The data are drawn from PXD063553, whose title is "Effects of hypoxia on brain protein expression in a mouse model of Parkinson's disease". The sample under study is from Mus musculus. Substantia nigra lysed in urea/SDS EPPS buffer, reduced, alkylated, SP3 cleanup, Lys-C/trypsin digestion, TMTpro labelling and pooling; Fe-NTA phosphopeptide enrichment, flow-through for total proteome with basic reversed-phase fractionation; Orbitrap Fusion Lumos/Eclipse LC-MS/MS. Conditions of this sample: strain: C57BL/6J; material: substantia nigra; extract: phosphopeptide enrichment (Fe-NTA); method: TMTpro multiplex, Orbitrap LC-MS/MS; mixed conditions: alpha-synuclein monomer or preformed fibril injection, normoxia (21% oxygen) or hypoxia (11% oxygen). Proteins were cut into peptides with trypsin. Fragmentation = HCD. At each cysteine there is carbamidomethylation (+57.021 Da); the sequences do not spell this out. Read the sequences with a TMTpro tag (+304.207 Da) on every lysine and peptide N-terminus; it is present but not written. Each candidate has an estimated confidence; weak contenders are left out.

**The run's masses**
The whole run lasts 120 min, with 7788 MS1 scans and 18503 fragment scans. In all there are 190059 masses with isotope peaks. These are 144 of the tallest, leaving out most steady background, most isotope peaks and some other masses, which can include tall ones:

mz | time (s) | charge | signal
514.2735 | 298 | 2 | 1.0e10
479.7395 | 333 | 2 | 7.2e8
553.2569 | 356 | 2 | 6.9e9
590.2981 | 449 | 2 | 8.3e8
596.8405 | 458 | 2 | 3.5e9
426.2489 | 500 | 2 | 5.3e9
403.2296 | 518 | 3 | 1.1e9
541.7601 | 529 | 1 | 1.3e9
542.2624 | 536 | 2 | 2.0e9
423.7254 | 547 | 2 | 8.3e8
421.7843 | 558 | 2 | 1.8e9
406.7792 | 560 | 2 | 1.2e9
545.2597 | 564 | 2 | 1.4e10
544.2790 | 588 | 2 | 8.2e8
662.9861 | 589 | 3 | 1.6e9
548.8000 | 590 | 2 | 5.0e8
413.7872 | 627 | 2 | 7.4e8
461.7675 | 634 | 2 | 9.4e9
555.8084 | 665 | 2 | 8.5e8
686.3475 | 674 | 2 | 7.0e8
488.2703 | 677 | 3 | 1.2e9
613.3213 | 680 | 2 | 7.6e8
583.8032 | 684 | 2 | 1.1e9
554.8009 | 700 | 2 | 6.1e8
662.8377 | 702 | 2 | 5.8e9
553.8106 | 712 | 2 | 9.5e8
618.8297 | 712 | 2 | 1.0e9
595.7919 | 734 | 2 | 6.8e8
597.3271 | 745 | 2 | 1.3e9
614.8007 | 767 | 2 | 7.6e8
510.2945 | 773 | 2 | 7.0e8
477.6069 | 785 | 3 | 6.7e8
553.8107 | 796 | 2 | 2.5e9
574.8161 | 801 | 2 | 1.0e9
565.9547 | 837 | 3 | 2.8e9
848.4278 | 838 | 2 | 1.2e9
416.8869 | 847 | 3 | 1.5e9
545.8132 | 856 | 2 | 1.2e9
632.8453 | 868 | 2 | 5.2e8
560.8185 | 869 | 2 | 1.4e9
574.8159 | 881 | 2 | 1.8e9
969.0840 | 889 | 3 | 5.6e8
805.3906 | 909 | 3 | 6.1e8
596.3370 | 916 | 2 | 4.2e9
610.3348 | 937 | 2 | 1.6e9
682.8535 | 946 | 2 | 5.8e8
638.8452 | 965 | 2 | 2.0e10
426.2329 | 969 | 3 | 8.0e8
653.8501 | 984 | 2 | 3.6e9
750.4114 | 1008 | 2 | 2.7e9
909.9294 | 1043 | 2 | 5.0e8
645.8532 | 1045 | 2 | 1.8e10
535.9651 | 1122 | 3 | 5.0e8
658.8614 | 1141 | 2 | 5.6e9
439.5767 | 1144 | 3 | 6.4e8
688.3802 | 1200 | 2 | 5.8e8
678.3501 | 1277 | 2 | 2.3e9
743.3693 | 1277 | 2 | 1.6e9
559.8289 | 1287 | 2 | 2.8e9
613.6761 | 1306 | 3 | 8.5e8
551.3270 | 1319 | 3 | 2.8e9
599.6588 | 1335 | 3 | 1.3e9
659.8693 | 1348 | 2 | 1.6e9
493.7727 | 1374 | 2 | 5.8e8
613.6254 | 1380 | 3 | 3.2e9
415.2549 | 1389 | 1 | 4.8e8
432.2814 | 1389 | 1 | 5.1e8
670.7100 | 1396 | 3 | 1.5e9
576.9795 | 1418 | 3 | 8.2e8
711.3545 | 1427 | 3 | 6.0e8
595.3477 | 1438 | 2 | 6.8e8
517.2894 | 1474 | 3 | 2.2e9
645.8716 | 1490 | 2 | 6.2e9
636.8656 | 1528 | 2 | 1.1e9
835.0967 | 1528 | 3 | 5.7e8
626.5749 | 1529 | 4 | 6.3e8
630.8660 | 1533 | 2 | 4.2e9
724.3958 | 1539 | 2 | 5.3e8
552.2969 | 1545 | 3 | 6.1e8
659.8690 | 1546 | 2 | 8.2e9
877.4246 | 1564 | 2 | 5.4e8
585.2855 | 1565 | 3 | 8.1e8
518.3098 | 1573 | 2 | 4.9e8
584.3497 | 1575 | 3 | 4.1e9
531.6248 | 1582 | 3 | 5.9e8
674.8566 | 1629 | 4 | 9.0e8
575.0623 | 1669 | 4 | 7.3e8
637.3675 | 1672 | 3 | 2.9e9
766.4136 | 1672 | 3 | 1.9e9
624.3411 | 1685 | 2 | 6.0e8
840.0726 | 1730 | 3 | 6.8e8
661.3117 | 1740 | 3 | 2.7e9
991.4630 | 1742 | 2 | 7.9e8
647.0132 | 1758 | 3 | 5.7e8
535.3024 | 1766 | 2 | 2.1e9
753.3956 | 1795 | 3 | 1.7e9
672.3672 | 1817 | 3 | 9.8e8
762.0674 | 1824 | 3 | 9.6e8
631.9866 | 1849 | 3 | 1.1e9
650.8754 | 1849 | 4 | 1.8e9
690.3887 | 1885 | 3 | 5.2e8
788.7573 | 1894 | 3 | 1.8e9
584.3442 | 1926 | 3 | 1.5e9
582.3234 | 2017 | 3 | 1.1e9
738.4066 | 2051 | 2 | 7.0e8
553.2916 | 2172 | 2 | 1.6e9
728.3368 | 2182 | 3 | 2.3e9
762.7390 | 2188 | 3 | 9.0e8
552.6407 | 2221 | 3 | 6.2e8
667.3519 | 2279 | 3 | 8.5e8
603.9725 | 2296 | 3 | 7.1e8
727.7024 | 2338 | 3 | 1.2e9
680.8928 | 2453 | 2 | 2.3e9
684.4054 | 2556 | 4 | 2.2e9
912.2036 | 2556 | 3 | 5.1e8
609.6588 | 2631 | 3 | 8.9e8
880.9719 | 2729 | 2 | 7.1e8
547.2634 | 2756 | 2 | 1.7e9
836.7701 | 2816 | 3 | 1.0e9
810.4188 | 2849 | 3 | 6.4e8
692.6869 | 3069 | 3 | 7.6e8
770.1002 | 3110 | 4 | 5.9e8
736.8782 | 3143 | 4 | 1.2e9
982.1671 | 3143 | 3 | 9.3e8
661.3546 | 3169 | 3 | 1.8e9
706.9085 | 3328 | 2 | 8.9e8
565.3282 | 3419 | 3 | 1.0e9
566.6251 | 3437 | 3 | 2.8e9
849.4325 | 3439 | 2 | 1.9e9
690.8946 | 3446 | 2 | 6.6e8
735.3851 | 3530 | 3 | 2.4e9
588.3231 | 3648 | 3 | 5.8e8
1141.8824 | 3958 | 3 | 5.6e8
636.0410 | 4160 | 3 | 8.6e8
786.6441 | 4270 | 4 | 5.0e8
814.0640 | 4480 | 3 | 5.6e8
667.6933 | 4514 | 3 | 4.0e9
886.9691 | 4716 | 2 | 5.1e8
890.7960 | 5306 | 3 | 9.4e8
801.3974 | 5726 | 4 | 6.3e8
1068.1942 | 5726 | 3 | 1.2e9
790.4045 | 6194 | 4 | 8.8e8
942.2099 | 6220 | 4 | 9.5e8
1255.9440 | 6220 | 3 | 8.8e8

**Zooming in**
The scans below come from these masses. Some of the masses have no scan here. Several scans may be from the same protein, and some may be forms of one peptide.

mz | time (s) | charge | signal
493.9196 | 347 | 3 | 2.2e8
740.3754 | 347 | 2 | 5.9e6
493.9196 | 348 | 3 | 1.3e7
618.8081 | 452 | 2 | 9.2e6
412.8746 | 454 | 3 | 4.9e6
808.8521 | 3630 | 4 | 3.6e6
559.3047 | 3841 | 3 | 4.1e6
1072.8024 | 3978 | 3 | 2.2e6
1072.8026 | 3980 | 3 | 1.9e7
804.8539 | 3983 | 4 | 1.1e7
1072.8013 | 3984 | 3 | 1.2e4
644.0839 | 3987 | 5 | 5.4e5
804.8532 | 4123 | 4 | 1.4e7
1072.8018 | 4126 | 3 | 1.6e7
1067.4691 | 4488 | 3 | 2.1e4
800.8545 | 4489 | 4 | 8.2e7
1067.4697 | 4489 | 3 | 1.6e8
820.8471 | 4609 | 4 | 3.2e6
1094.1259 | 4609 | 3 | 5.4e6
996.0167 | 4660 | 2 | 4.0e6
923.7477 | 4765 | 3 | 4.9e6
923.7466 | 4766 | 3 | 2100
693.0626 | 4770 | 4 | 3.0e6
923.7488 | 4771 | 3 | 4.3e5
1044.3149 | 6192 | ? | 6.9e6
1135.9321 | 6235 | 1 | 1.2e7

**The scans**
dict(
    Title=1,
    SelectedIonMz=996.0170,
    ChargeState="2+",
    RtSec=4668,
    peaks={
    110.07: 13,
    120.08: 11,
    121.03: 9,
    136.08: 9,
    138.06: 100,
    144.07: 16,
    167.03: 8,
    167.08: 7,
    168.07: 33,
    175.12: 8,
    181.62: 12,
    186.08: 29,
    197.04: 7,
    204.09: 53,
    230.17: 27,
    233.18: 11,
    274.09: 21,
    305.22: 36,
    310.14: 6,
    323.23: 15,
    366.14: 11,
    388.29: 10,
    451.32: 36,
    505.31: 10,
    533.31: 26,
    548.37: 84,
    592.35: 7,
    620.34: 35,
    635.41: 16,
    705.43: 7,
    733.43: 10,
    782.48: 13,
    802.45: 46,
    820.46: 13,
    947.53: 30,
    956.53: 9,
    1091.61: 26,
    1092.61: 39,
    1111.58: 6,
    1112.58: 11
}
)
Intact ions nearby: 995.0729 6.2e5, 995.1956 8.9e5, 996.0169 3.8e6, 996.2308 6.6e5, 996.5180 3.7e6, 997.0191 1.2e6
Suggested sequence: PMSIS(ph)PPDFSPK
Certainty: confident, 99%
Protein: Microtubule-associated protein 1B (Map1b, P14873)
Explained peaks: 120.08 [imm F] | 305.22 [tag ion] | 310.14 [internal PPD] | 451.32 [y1] | 505.31 [a2] | 533.31 [b2] | 548.37 [y2] | 592.35 [a3] | 620.34 [b3] | 635.41 [y3] | 705.43 [a4] | 733.43 [b4] | 782.48 [y4] | 802.45 [b5-H3PO4] | 1091.61 [y7] | 1111.58 [b8-H3PO4]

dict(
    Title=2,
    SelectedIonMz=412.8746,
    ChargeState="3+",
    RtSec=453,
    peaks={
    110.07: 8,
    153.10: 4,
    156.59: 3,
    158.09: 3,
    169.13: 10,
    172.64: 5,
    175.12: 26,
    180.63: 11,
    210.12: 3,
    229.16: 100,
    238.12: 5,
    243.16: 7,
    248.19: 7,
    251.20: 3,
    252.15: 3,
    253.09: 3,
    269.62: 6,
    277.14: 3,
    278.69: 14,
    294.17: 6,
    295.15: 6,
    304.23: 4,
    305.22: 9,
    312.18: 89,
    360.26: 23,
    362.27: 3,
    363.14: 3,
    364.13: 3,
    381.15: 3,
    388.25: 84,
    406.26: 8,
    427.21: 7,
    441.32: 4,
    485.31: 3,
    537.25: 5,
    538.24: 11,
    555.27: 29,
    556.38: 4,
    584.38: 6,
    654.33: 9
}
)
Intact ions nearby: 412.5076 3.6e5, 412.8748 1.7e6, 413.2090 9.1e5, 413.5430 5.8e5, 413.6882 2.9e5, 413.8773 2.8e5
Suggested sequence: T(ph)PVQDHR
Certainty: confident, 99%
Protein: Microtubule-associated protein 1B (Map1b, P14873)
Explained peaks: 110.07 [imm H] | 156.59 [y2++] | 158.09 [y1-NH3] | 175.12 [y1] | 269.62 [y4-NH3++] | 294.17 [y2-H2O] | 295.15 [y2-NH3] | 305.22 [tag ion] | 312.18 [y2] | 381.15 [internal QDH] | 427.21 [y3] | 485.31 [b2-H3PO4] | 537.25 [y4-H2O] | 538.24 [y4-NH3] | 555.27 [y4] | 584.38 [b3-H3PO4] | 654.33 [y5]

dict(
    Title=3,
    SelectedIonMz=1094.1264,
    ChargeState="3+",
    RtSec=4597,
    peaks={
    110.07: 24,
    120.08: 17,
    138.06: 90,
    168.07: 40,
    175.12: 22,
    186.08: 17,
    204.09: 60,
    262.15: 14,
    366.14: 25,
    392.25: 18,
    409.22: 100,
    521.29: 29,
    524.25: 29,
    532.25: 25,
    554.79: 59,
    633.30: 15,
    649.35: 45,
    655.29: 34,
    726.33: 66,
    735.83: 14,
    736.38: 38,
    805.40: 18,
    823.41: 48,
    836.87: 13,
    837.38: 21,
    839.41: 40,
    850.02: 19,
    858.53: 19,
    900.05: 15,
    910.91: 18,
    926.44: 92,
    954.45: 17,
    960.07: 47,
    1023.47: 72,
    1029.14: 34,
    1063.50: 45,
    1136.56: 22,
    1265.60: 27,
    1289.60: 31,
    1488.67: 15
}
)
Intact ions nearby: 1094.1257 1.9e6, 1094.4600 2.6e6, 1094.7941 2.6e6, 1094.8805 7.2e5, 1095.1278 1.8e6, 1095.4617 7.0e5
Suggested sequence: SEQSSMS(ph)IEFGQES(ph)PEHSLAMDFSR
Certainty: confident, 99%
Protein: Microtubule-associated protein 1B (Map1b, P14873)
Explained peaks: 110.07 [imm H] | 120.08 [imm F] | 175.12 [y1] | 262.15 [y2] | 392.25 [b1] | 409.22 [y3] | 521.29 [b2] | 524.25 [y4] | 532.25 [y9++] | 649.35 [b3] | 655.29 [y5] | 726.33 [y6] | 736.38 [b4] | 805.40 [b5-H2O] | 823.41 [b5] | 836.87 [y15-H3PO4++] | 837.38 [y15-H3PO4++ 13C] | 839.41 [y7] | 926.44 [y8] | 954.45 [b6] | 1023.47 [b7-H3PO4] | 1063.50 [y9] | 1136.56 [b8-H3PO4] | 1265.60 [b9-H3PO4] | 1289.60 [y11]

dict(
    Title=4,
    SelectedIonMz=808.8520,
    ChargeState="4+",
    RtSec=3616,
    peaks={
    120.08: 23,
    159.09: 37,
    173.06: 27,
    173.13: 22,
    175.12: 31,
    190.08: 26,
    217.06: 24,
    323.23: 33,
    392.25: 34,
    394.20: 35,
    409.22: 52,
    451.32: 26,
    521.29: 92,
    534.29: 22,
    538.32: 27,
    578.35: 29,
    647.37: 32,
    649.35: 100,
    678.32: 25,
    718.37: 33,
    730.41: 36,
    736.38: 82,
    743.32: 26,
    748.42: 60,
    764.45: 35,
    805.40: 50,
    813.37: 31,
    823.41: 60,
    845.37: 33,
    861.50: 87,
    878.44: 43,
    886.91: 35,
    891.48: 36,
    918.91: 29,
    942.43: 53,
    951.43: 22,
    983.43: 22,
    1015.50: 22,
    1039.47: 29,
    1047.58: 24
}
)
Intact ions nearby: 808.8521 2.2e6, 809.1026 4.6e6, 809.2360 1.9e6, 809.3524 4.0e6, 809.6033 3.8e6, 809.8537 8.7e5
Relative to scan 3, the neutral mass is about 47.98 Da lighter. The peaks in common include scan 3's b1, b2, b3, b4, b5, y1 and y3.
Suggested sequence: SEQSSM(ox)S(ph)IEFGQESPEHSLAM(ox)DFSR
Certainty: possible, 50%
Other candidates: SEQSSM(ox)SIEFGQES(ph)PEHSLAM(ox)DFSR (unlikely, 35%)
These differ only in where the modification sits.
Protein: Microtubule-associated protein 1B (Map1b, P14873)
Explained peaks for the first candidate: 120.08 [imm F] | 175.12 [y1] | 392.25 [b1] | 409.22 [y3] | 521.29 [b2] | 649.35 [b3] | 678.32 [y6-CH4SO] | 718.37 [b4-H2O] | 736.38 [b4] | 805.40 [b5-H2O] | 823.41 [b5] | 878.44 [y8-CH4SO] | 942.43 [y8] | 983.43 [y17-NH3++] | 1015.50 [y9-CH4SO] | 1039.47 [b7-H3PO4]
Probably co-isolated: DNLTLWTSDQQDEEAGEGN [z=3] - 190.08 [y2] | 534.29 [b2] | 647.37 [b3] | 748.42 [b4] | 861.50 [b5] | 1047.58 [b6]

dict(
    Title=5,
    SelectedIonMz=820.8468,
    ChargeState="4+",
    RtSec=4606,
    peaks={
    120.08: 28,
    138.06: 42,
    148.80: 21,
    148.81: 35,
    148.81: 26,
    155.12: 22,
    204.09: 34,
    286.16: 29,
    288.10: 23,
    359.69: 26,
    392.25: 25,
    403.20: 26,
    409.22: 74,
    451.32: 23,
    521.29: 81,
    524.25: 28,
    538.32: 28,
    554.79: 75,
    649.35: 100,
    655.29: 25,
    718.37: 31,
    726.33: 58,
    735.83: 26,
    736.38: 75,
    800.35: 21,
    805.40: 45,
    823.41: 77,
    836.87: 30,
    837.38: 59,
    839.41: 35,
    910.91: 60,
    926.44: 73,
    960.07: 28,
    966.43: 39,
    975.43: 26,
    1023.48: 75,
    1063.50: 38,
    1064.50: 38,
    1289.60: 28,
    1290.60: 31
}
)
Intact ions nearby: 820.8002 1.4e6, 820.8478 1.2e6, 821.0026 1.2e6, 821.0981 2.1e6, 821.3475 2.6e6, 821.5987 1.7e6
The same neutral mass as scan 3, in a different charge state and at about the same time. Shared peaks include that scan's y3, y4, y5, y6, y7, y8, y9 and y11.
Suggested sequence: SEQSSMS(ph)IEFGQES(ph)PEHSLAMDFSR
Certainty: probable, 85%
Other candidates: SEQSS(ph)MSIEFGQES(ph)PEHSLAMDFSR (unlikely, 10%)
These differ only in where the modification sits.
Protein: Microtubule-associated protein 1B (Map1b, P14873)
Explained peaks for the first candidate: 120.08 [imm F] | 392.25 [b1] | 403.20 [internal SLAM] | 409.22 [y3] | 521.29 [b2] | 524.25 [y4] | 649.35 [b3] | 655.29 [y5] | 718.37 [b4-H2O] | 726.33 [y6] | 736.38 [b4] | 805.40 [b5-H2O] | 823.41 [b5] | 836.87 [y15-H3PO4++] | 837.38 [y15-H3PO4++ 13C] | 839.41 [y7] | 926.44 [y8] | 1023.48 [b7-H3PO4] | 1063.50 [y9] | 1064.50 [y9 13C] | 1289.60 [y11] | 1290.60 [y11 13C]

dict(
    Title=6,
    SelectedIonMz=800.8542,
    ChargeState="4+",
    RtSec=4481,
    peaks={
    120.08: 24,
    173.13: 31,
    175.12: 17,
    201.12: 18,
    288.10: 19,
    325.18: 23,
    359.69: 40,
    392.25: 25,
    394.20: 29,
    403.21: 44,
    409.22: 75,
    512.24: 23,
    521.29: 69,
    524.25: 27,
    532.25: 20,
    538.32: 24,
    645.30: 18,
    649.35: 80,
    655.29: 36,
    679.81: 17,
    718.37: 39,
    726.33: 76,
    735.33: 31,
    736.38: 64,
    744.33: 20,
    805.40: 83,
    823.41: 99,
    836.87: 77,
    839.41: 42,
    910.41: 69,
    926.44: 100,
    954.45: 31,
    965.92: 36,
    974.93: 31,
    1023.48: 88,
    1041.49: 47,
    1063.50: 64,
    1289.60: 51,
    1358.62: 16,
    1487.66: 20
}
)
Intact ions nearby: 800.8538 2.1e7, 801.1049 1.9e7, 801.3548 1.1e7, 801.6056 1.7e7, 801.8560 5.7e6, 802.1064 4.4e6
Against scan 3, the neutral mass is about 79.97 Da lighter. Shared peaks include scan 3's y4, y5, y6, y7, y8, y9, y9++ and y11.
Suggested sequence: SEQSSMSIEFGQES(ph)PEHSLAMDFSR
Certainty: confident, 99%
Protein: Microtubule-associated protein 1B (Map1b, P14873)
Explained peaks: 120.08 [imm F] | 173.13 [internal SI-CO] | 175.12 [y1] | 201.12 [internal SI] | 392.25 [b1] | 403.21 [internal SLAM] | 409.22 [y3] | 521.29 [b2] | 524.25 [y4] | 532.25 [y9++] | 645.30 [y11++] | 649.35 [b3] | 655.29 [y5] | 679.81 [y12-H3PO4++] | 718.37 [b4-H2O] | 726.33 [y6] | 736.38 [b4] | 744.33 [y13-H3PO4++] | 805.40 [b5-H2O] | 823.41 [b5] | 836.87 [y15-H3PO4++] | 839.41 [y7] | 910.41 [y16-H3PO4++] | 926.44 [y8] | 954.45 [b6] | 974.93 [y17-H3PO4++] | 1023.48 [b7-H2O] | 1041.49 [b7] | 1063.50 [y9] | 1289.60 [y11] | 1358.62 [y12-H3PO4] | 1487.66 [y13-H3PO4]

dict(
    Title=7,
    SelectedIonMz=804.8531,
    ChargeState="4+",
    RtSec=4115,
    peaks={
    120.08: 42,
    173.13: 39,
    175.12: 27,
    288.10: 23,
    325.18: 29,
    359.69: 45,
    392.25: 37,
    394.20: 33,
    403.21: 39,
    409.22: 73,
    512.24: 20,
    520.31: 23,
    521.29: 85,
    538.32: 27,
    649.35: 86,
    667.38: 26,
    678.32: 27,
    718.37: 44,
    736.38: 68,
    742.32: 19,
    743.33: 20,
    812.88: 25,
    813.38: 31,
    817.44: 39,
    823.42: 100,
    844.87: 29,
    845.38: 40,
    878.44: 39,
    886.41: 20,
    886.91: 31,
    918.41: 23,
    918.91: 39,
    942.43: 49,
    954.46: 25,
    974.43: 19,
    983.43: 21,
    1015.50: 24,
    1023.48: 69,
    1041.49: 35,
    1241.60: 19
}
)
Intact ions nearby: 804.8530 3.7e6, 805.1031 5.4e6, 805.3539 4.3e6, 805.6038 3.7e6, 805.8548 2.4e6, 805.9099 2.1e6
Compared with scan 6, the neutral mass is about 16.00 Da heavier. Recurring here: scan 6's b2, b3, b4, b5, b6, b7, y1 and y3. Shifted by that mass: scan 6's y6 to 742.32, y8 to 942.43.
Suggested sequence: SEQSSMSIEFGQES(ph)PEHSLAM(ox)DFSR
Certainty: confident, 98%
Protein: Microtubule-associated protein 1B (Map1b, P14873)
Explained peaks: 120.08 [imm F] | 175.12 [y1] | 392.25 [b1] | 409.22 [y3] | 521.29 [b2] | 649.35 [b3] | 678.32 [y6-CH4SO] | 718.37 [b4-H2O] | 736.38 [b4] | 742.32 [y6] | 823.42 [b5] | 844.87 [y15-H3PO4++] | 845.38 [y15-H3PO4++ 13C] | 878.44 [y8-CH4SO] | 918.41 [y16-H3PO4++] | 918.91 [y16-H3PO4++ 13C] | 942.43 [y8] | 954.46 [b6] | 1015.50 [y9-CH4SO] | 1023.48 [b7-H2O] | 1041.49 [b7] | 1241.60 [y11-CH4SO]

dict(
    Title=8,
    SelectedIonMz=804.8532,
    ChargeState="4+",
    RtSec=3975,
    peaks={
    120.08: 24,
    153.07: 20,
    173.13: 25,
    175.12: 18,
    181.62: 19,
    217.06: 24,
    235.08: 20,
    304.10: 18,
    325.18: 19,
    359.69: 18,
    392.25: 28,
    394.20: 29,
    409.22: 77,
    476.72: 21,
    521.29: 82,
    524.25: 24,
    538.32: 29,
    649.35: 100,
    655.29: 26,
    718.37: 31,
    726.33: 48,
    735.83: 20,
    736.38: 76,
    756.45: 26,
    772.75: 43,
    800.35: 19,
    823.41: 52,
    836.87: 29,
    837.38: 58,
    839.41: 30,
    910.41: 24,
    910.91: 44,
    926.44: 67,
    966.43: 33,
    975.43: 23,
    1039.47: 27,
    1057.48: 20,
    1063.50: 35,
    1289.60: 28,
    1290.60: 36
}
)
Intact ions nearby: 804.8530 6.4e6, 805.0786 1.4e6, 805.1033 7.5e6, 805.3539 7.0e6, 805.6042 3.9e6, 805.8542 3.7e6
The same precursor as scan 7, but 2 min earlier. A modification may sit on another residue here, which would move the fragments between the two sites. Recurring here: that scan's b1, b2, b3, b4, b5, y1 and y3.
Suggested sequence: SEQSSM(ox)SIEFGQES(ph)PEHSLAMDFSR
Certainty: confident, 99%
Protein: Microtubule-associated protein 1B (Map1b, P14873)
Explained peaks: 120.08 [imm F] | 175.12 [y1] | 217.06 [internal SM(ox)-H2O] | 235.08 [internal SM(ox)] | 392.25 [b1] | 409.22 [y3] | 521.29 [b2] | 524.25 [y4] | 649.35 [b3] | 655.29 [y5] | 718.37 [b4-H2O] | 726.33 [y6] | 736.38 [b4] | 800.35 [prec-H2O++++] | 823.41 [b5] | 836.87 [y15-H3PO4++] | 837.38 [y15-H3PO4++ 13C] | 839.41 [y7] | 910.41 [y16-H3PO4++] | 910.91 [y16-H3PO4++ 13C] | 926.44 [y8] | 1039.47 [b7-H2O] | 1057.48 [b7] | 1063.50 [y9] | 1289.60 [y11] | 1290.60 [y11 13C]

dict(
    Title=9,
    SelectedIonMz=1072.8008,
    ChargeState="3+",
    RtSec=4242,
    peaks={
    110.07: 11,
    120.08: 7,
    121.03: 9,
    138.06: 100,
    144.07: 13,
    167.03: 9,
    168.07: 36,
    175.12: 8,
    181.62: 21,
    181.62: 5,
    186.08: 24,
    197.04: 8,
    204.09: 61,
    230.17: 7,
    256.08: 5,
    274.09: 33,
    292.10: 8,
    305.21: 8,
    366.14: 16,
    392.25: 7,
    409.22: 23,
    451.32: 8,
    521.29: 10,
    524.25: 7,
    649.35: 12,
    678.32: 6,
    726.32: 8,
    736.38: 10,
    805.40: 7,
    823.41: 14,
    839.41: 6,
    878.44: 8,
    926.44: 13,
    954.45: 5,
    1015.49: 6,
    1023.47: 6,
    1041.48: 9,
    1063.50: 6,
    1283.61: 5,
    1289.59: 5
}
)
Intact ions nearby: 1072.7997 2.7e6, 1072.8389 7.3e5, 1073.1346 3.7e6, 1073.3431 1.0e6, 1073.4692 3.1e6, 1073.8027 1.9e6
Suggested sequence: SEQSSMSIEFGQES(ph)P(ox)EHSLAMDFSR
Certainty: possible, 40%
Other candidates: SEQSSM(ox)SIEFGQES(ph)PEHSLAMDFSR (unlikely, 30%); SEQSSM(ox)S(ph)IEFGQESPEHSLAMDFSR (unlikely, 15%); SEQSSMSIEFGQES(ph)PEH(ox)SLAMDFSR (unlikely, 10%)
These differ only in where the modification sits.
Protein: Microtubule-associated protein 1B (Map1b, P14873)
Explained peaks for the first candidate: 110.07 [imm H] | 120.08 [imm F] | 175.12 [y1] | 305.21 [tag ion] | 392.25 [b1] | 409.22 [y3] | 521.29 [b2] | 524.25 [y4] | 649.35 [b3] | 726.32 [y6] | 736.38 [b4] | 805.40 [b5-H2O] | 823.41 [b5] | 839.41 [y7] | 926.44 [y8] | 954.45 [b6] | 1023.47 [b7-H2O] | 1041.48 [b7] | 1063.50 [y9] | 1283.61 [b9]

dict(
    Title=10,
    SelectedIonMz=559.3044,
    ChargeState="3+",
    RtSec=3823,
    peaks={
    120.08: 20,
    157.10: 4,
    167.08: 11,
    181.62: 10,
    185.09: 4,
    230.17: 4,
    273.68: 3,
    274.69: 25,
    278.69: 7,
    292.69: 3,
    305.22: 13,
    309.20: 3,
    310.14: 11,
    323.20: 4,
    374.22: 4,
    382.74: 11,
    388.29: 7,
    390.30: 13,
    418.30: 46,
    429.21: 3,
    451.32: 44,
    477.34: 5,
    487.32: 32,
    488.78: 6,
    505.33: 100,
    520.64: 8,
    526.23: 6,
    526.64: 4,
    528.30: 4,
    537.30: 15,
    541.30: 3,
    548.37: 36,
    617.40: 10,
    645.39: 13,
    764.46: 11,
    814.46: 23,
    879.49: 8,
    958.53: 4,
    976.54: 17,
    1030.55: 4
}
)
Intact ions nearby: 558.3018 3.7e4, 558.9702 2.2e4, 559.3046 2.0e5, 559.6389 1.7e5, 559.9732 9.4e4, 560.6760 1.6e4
Compared with scan 1, the neutral mass is about 315.13 Da lighter. Shared peaks include that scan's y1 and y2. Moved by the same mass: scan 1's b4 to 418.30 (b1 here).
Suggested sequence: ISPPDFS(ph)PK
Certainty: confident, 99%
Protein: Microtubule-associated protein 1B (Map1b, P14873)
Explained peaks: 120.08 [imm F] | 157.10 [internal SP-CO] | 167.08 [internal SP-H2O] | 185.09 [internal SP] | 274.69 [y2++] | 305.22 [tag ion] | 309.20 [y3-H3PO4++] | 310.14 [internal PPD] | 382.74 [y4-H3PO4++] | 390.30 [a1] | 418.30 [b1] | 451.32 [y1] | 477.34 [a2] | 487.32 [b2-H2O] | 488.78 [y6-H3PO4++] | 505.33 [b2] | 526.64 [prec-H3PO4+++] | 537.30 [y7-H3PO4++] | 548.37 [y2] | 617.40 [y3-H3PO4] | 764.46 [y4-H3PO4] | 814.46 [b5] | 879.49 [y5-H3PO4] | 976.54 [y6-H3PO4] | 1030.55 [b7-H3PO4]

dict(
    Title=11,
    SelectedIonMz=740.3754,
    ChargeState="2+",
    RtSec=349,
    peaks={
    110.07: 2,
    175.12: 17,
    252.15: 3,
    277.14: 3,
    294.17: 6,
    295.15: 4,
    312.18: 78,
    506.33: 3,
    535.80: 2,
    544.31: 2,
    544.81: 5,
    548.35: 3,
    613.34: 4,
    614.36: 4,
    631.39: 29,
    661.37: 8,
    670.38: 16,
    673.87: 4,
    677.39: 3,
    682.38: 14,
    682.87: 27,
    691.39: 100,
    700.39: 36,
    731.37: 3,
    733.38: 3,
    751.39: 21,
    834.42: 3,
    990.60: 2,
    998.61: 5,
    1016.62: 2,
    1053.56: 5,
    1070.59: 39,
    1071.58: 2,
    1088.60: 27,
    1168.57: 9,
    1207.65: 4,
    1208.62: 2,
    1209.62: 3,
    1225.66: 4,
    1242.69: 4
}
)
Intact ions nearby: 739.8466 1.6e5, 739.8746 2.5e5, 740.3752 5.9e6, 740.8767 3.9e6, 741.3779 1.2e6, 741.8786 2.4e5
Suggested sequence: SRT(ph)PVQDHR
Certainty: confident, 99%
Protein: Microtubule-associated protein 1B (Map1b, P14873)
Explained peaks: 110.07 [imm H] | 175.12 [y1] | 294.17 [y2-H2O] | 295.15 [y2-NH3] | 312.18 [y2] | 535.80 [b7-H3PO4++] | 548.35 [b2] | 631.39 [b3-H3PO4] | 691.39 [prec-H3PO4++] | 731.37 [prec-H2O++] | 733.38 [y6-H2O] | 751.39 [y6] | 834.42 [y7-H3PO4] | 1070.59 [b7-H3PO4] | 1168.57 [b7] | 1207.65 [b8-H3PO4]

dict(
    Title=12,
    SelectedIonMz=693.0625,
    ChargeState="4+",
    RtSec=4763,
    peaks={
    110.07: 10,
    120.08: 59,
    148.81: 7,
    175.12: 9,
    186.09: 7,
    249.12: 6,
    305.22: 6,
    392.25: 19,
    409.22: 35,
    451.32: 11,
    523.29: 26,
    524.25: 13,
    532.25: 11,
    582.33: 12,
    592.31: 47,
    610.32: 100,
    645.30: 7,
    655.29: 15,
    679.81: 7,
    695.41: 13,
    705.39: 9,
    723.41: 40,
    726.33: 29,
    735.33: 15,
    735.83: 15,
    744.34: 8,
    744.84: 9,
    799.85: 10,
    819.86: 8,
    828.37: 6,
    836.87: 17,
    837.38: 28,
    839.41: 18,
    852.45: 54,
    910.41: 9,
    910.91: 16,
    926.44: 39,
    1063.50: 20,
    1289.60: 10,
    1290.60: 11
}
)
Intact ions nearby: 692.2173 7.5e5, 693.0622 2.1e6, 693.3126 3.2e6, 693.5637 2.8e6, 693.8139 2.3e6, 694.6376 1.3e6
Compared with scan 6, the neutral mass is about 431.17 Da lighter. The peaks in common include that scan's y5, y6, y7, y8, y9, y9++, y11 and y11++. Moved by the same mass: that scan's b6 to 523.29 (b2 here), b7 to 610.32 (b3 here).
Suggested sequence: SMSIEFGQES(ph)PEHSLAMDFSR
Certainty: confident, 99%
Protein: Microtubule-associated protein 1B (Map1b, P14873)
Explained peaks: 110.07 [imm H] | 120.08 [imm F] | 175.12 [y1] | 186.09 [internal GQ] | 305.22 [tag ion] | 392.25 [b1] | 409.22 [y3] | 523.29 [b2] | 524.25 [y4] | 532.25 [y9++] | 582.33 [a3] | 592.31 [b3-H2O] | 610.32 [b3] | 645.30 [y11++] | 655.29 [y5] | 679.81 [y12-H3PO4++] | 695.41 [a4] | 705.39 [b4-H2O] | 723.41 [b4] | 726.33 [y6] | 744.34 [y13-H3PO4++] | 744.84 [y13-H3PO4++ 13C] | 836.87 [y15-H3PO4++] | 837.38 [y15-H3PO4++ 13C] | 839.41 [y7] | 852.45 [b5] | 910.41 [y16-H3PO4++] | 910.91 [y16-H3PO4++ 13C] | 926.44 [y8] | 1063.50 [y9] | 1289.60 [y11] | 1290.60 [y11 13C]

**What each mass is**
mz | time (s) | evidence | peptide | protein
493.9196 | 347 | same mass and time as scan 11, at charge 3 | SRT(ph)PVQDHR | Map1b
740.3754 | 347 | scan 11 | SRT(ph)PVQDHR | Map1b
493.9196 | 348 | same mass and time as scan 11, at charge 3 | SRT(ph)PVQDHR | Map1b
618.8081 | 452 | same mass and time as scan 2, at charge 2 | T(ph)PVQDHR | Map1b
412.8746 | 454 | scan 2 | T(ph)PVQDHR | Map1b
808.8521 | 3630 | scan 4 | SEQSSM(ox)S(ph)IEFGQESPEHSLAM(ox)DFSR (site uncertain) | Map1b
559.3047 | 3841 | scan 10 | ISPPDFS(ph)PK | Map1b
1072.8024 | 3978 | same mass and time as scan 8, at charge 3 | SEQSSM(ox)SIEFGQES(ph)PEHSLAMDFSR | Map1b
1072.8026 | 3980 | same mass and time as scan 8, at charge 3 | SEQSSM(ox)SIEFGQES(ph)PEHSLAMDFSR | Map1b
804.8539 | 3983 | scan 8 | SEQSSM(ox)SIEFGQES(ph)PEHSLAMDFSR | Map1b
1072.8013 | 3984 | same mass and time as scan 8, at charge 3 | SEQSSM(ox)SIEFGQES(ph)PEHSLAMDFSR | Map1b
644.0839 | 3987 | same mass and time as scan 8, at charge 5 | SEQSSM(ox)SIEFGQES(ph)PEHSLAMDFSR | Map1b
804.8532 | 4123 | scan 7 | SEQSSMSIEFGQES(ph)PEHSLAM(ox)DFSR | Map1b
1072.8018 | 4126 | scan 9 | SEQSSMSIEFGQES(ph)P(ox)EHSLAMDFSR (site uncertain) | Map1b
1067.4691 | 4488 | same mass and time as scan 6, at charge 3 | SEQSSMSIEFGQES(ph)PEHSLAMDFSR | Map1b
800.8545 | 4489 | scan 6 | SEQSSMSIEFGQES(ph)PEHSLAMDFSR | Map1b
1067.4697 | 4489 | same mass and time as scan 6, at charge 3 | SEQSSMSIEFGQES(ph)PEHSLAMDFSR | Map1b
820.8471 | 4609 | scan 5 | SEQSSMS(ph)IEFGQES(ph)PEHSLAMDFSR (site uncertain) | Map1b
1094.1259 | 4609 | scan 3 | SEQSSMS(ph)IEFGQES(ph)PEHSLAMDFSR | Map1b
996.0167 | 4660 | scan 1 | PMSIS(ph)PPDFSPK | Map1b
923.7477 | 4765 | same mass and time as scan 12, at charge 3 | SMSIEFGQES(ph)PEHSLAMDFSR | Map1b
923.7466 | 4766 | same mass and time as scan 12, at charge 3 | SMSIEFGQES(ph)PEHSLAMDFSR | Map1b
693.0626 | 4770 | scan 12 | SMSIEFGQES(ph)PEHSLAMDFSR | Map1b
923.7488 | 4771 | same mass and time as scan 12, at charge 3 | SMSIEFGQES(ph)PEHSLAMDFSR | Map1b
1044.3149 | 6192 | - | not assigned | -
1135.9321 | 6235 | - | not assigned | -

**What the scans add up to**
- Scans 1, 2, 3, 4, 5, 6, 7, 8, 9, 10, 11 and 12: 6 peptides of Microtubule-associated protein 1B (Map1b, P14873). These scans cover residues 1612-1623 and 1627-1660 of its 2464 residues.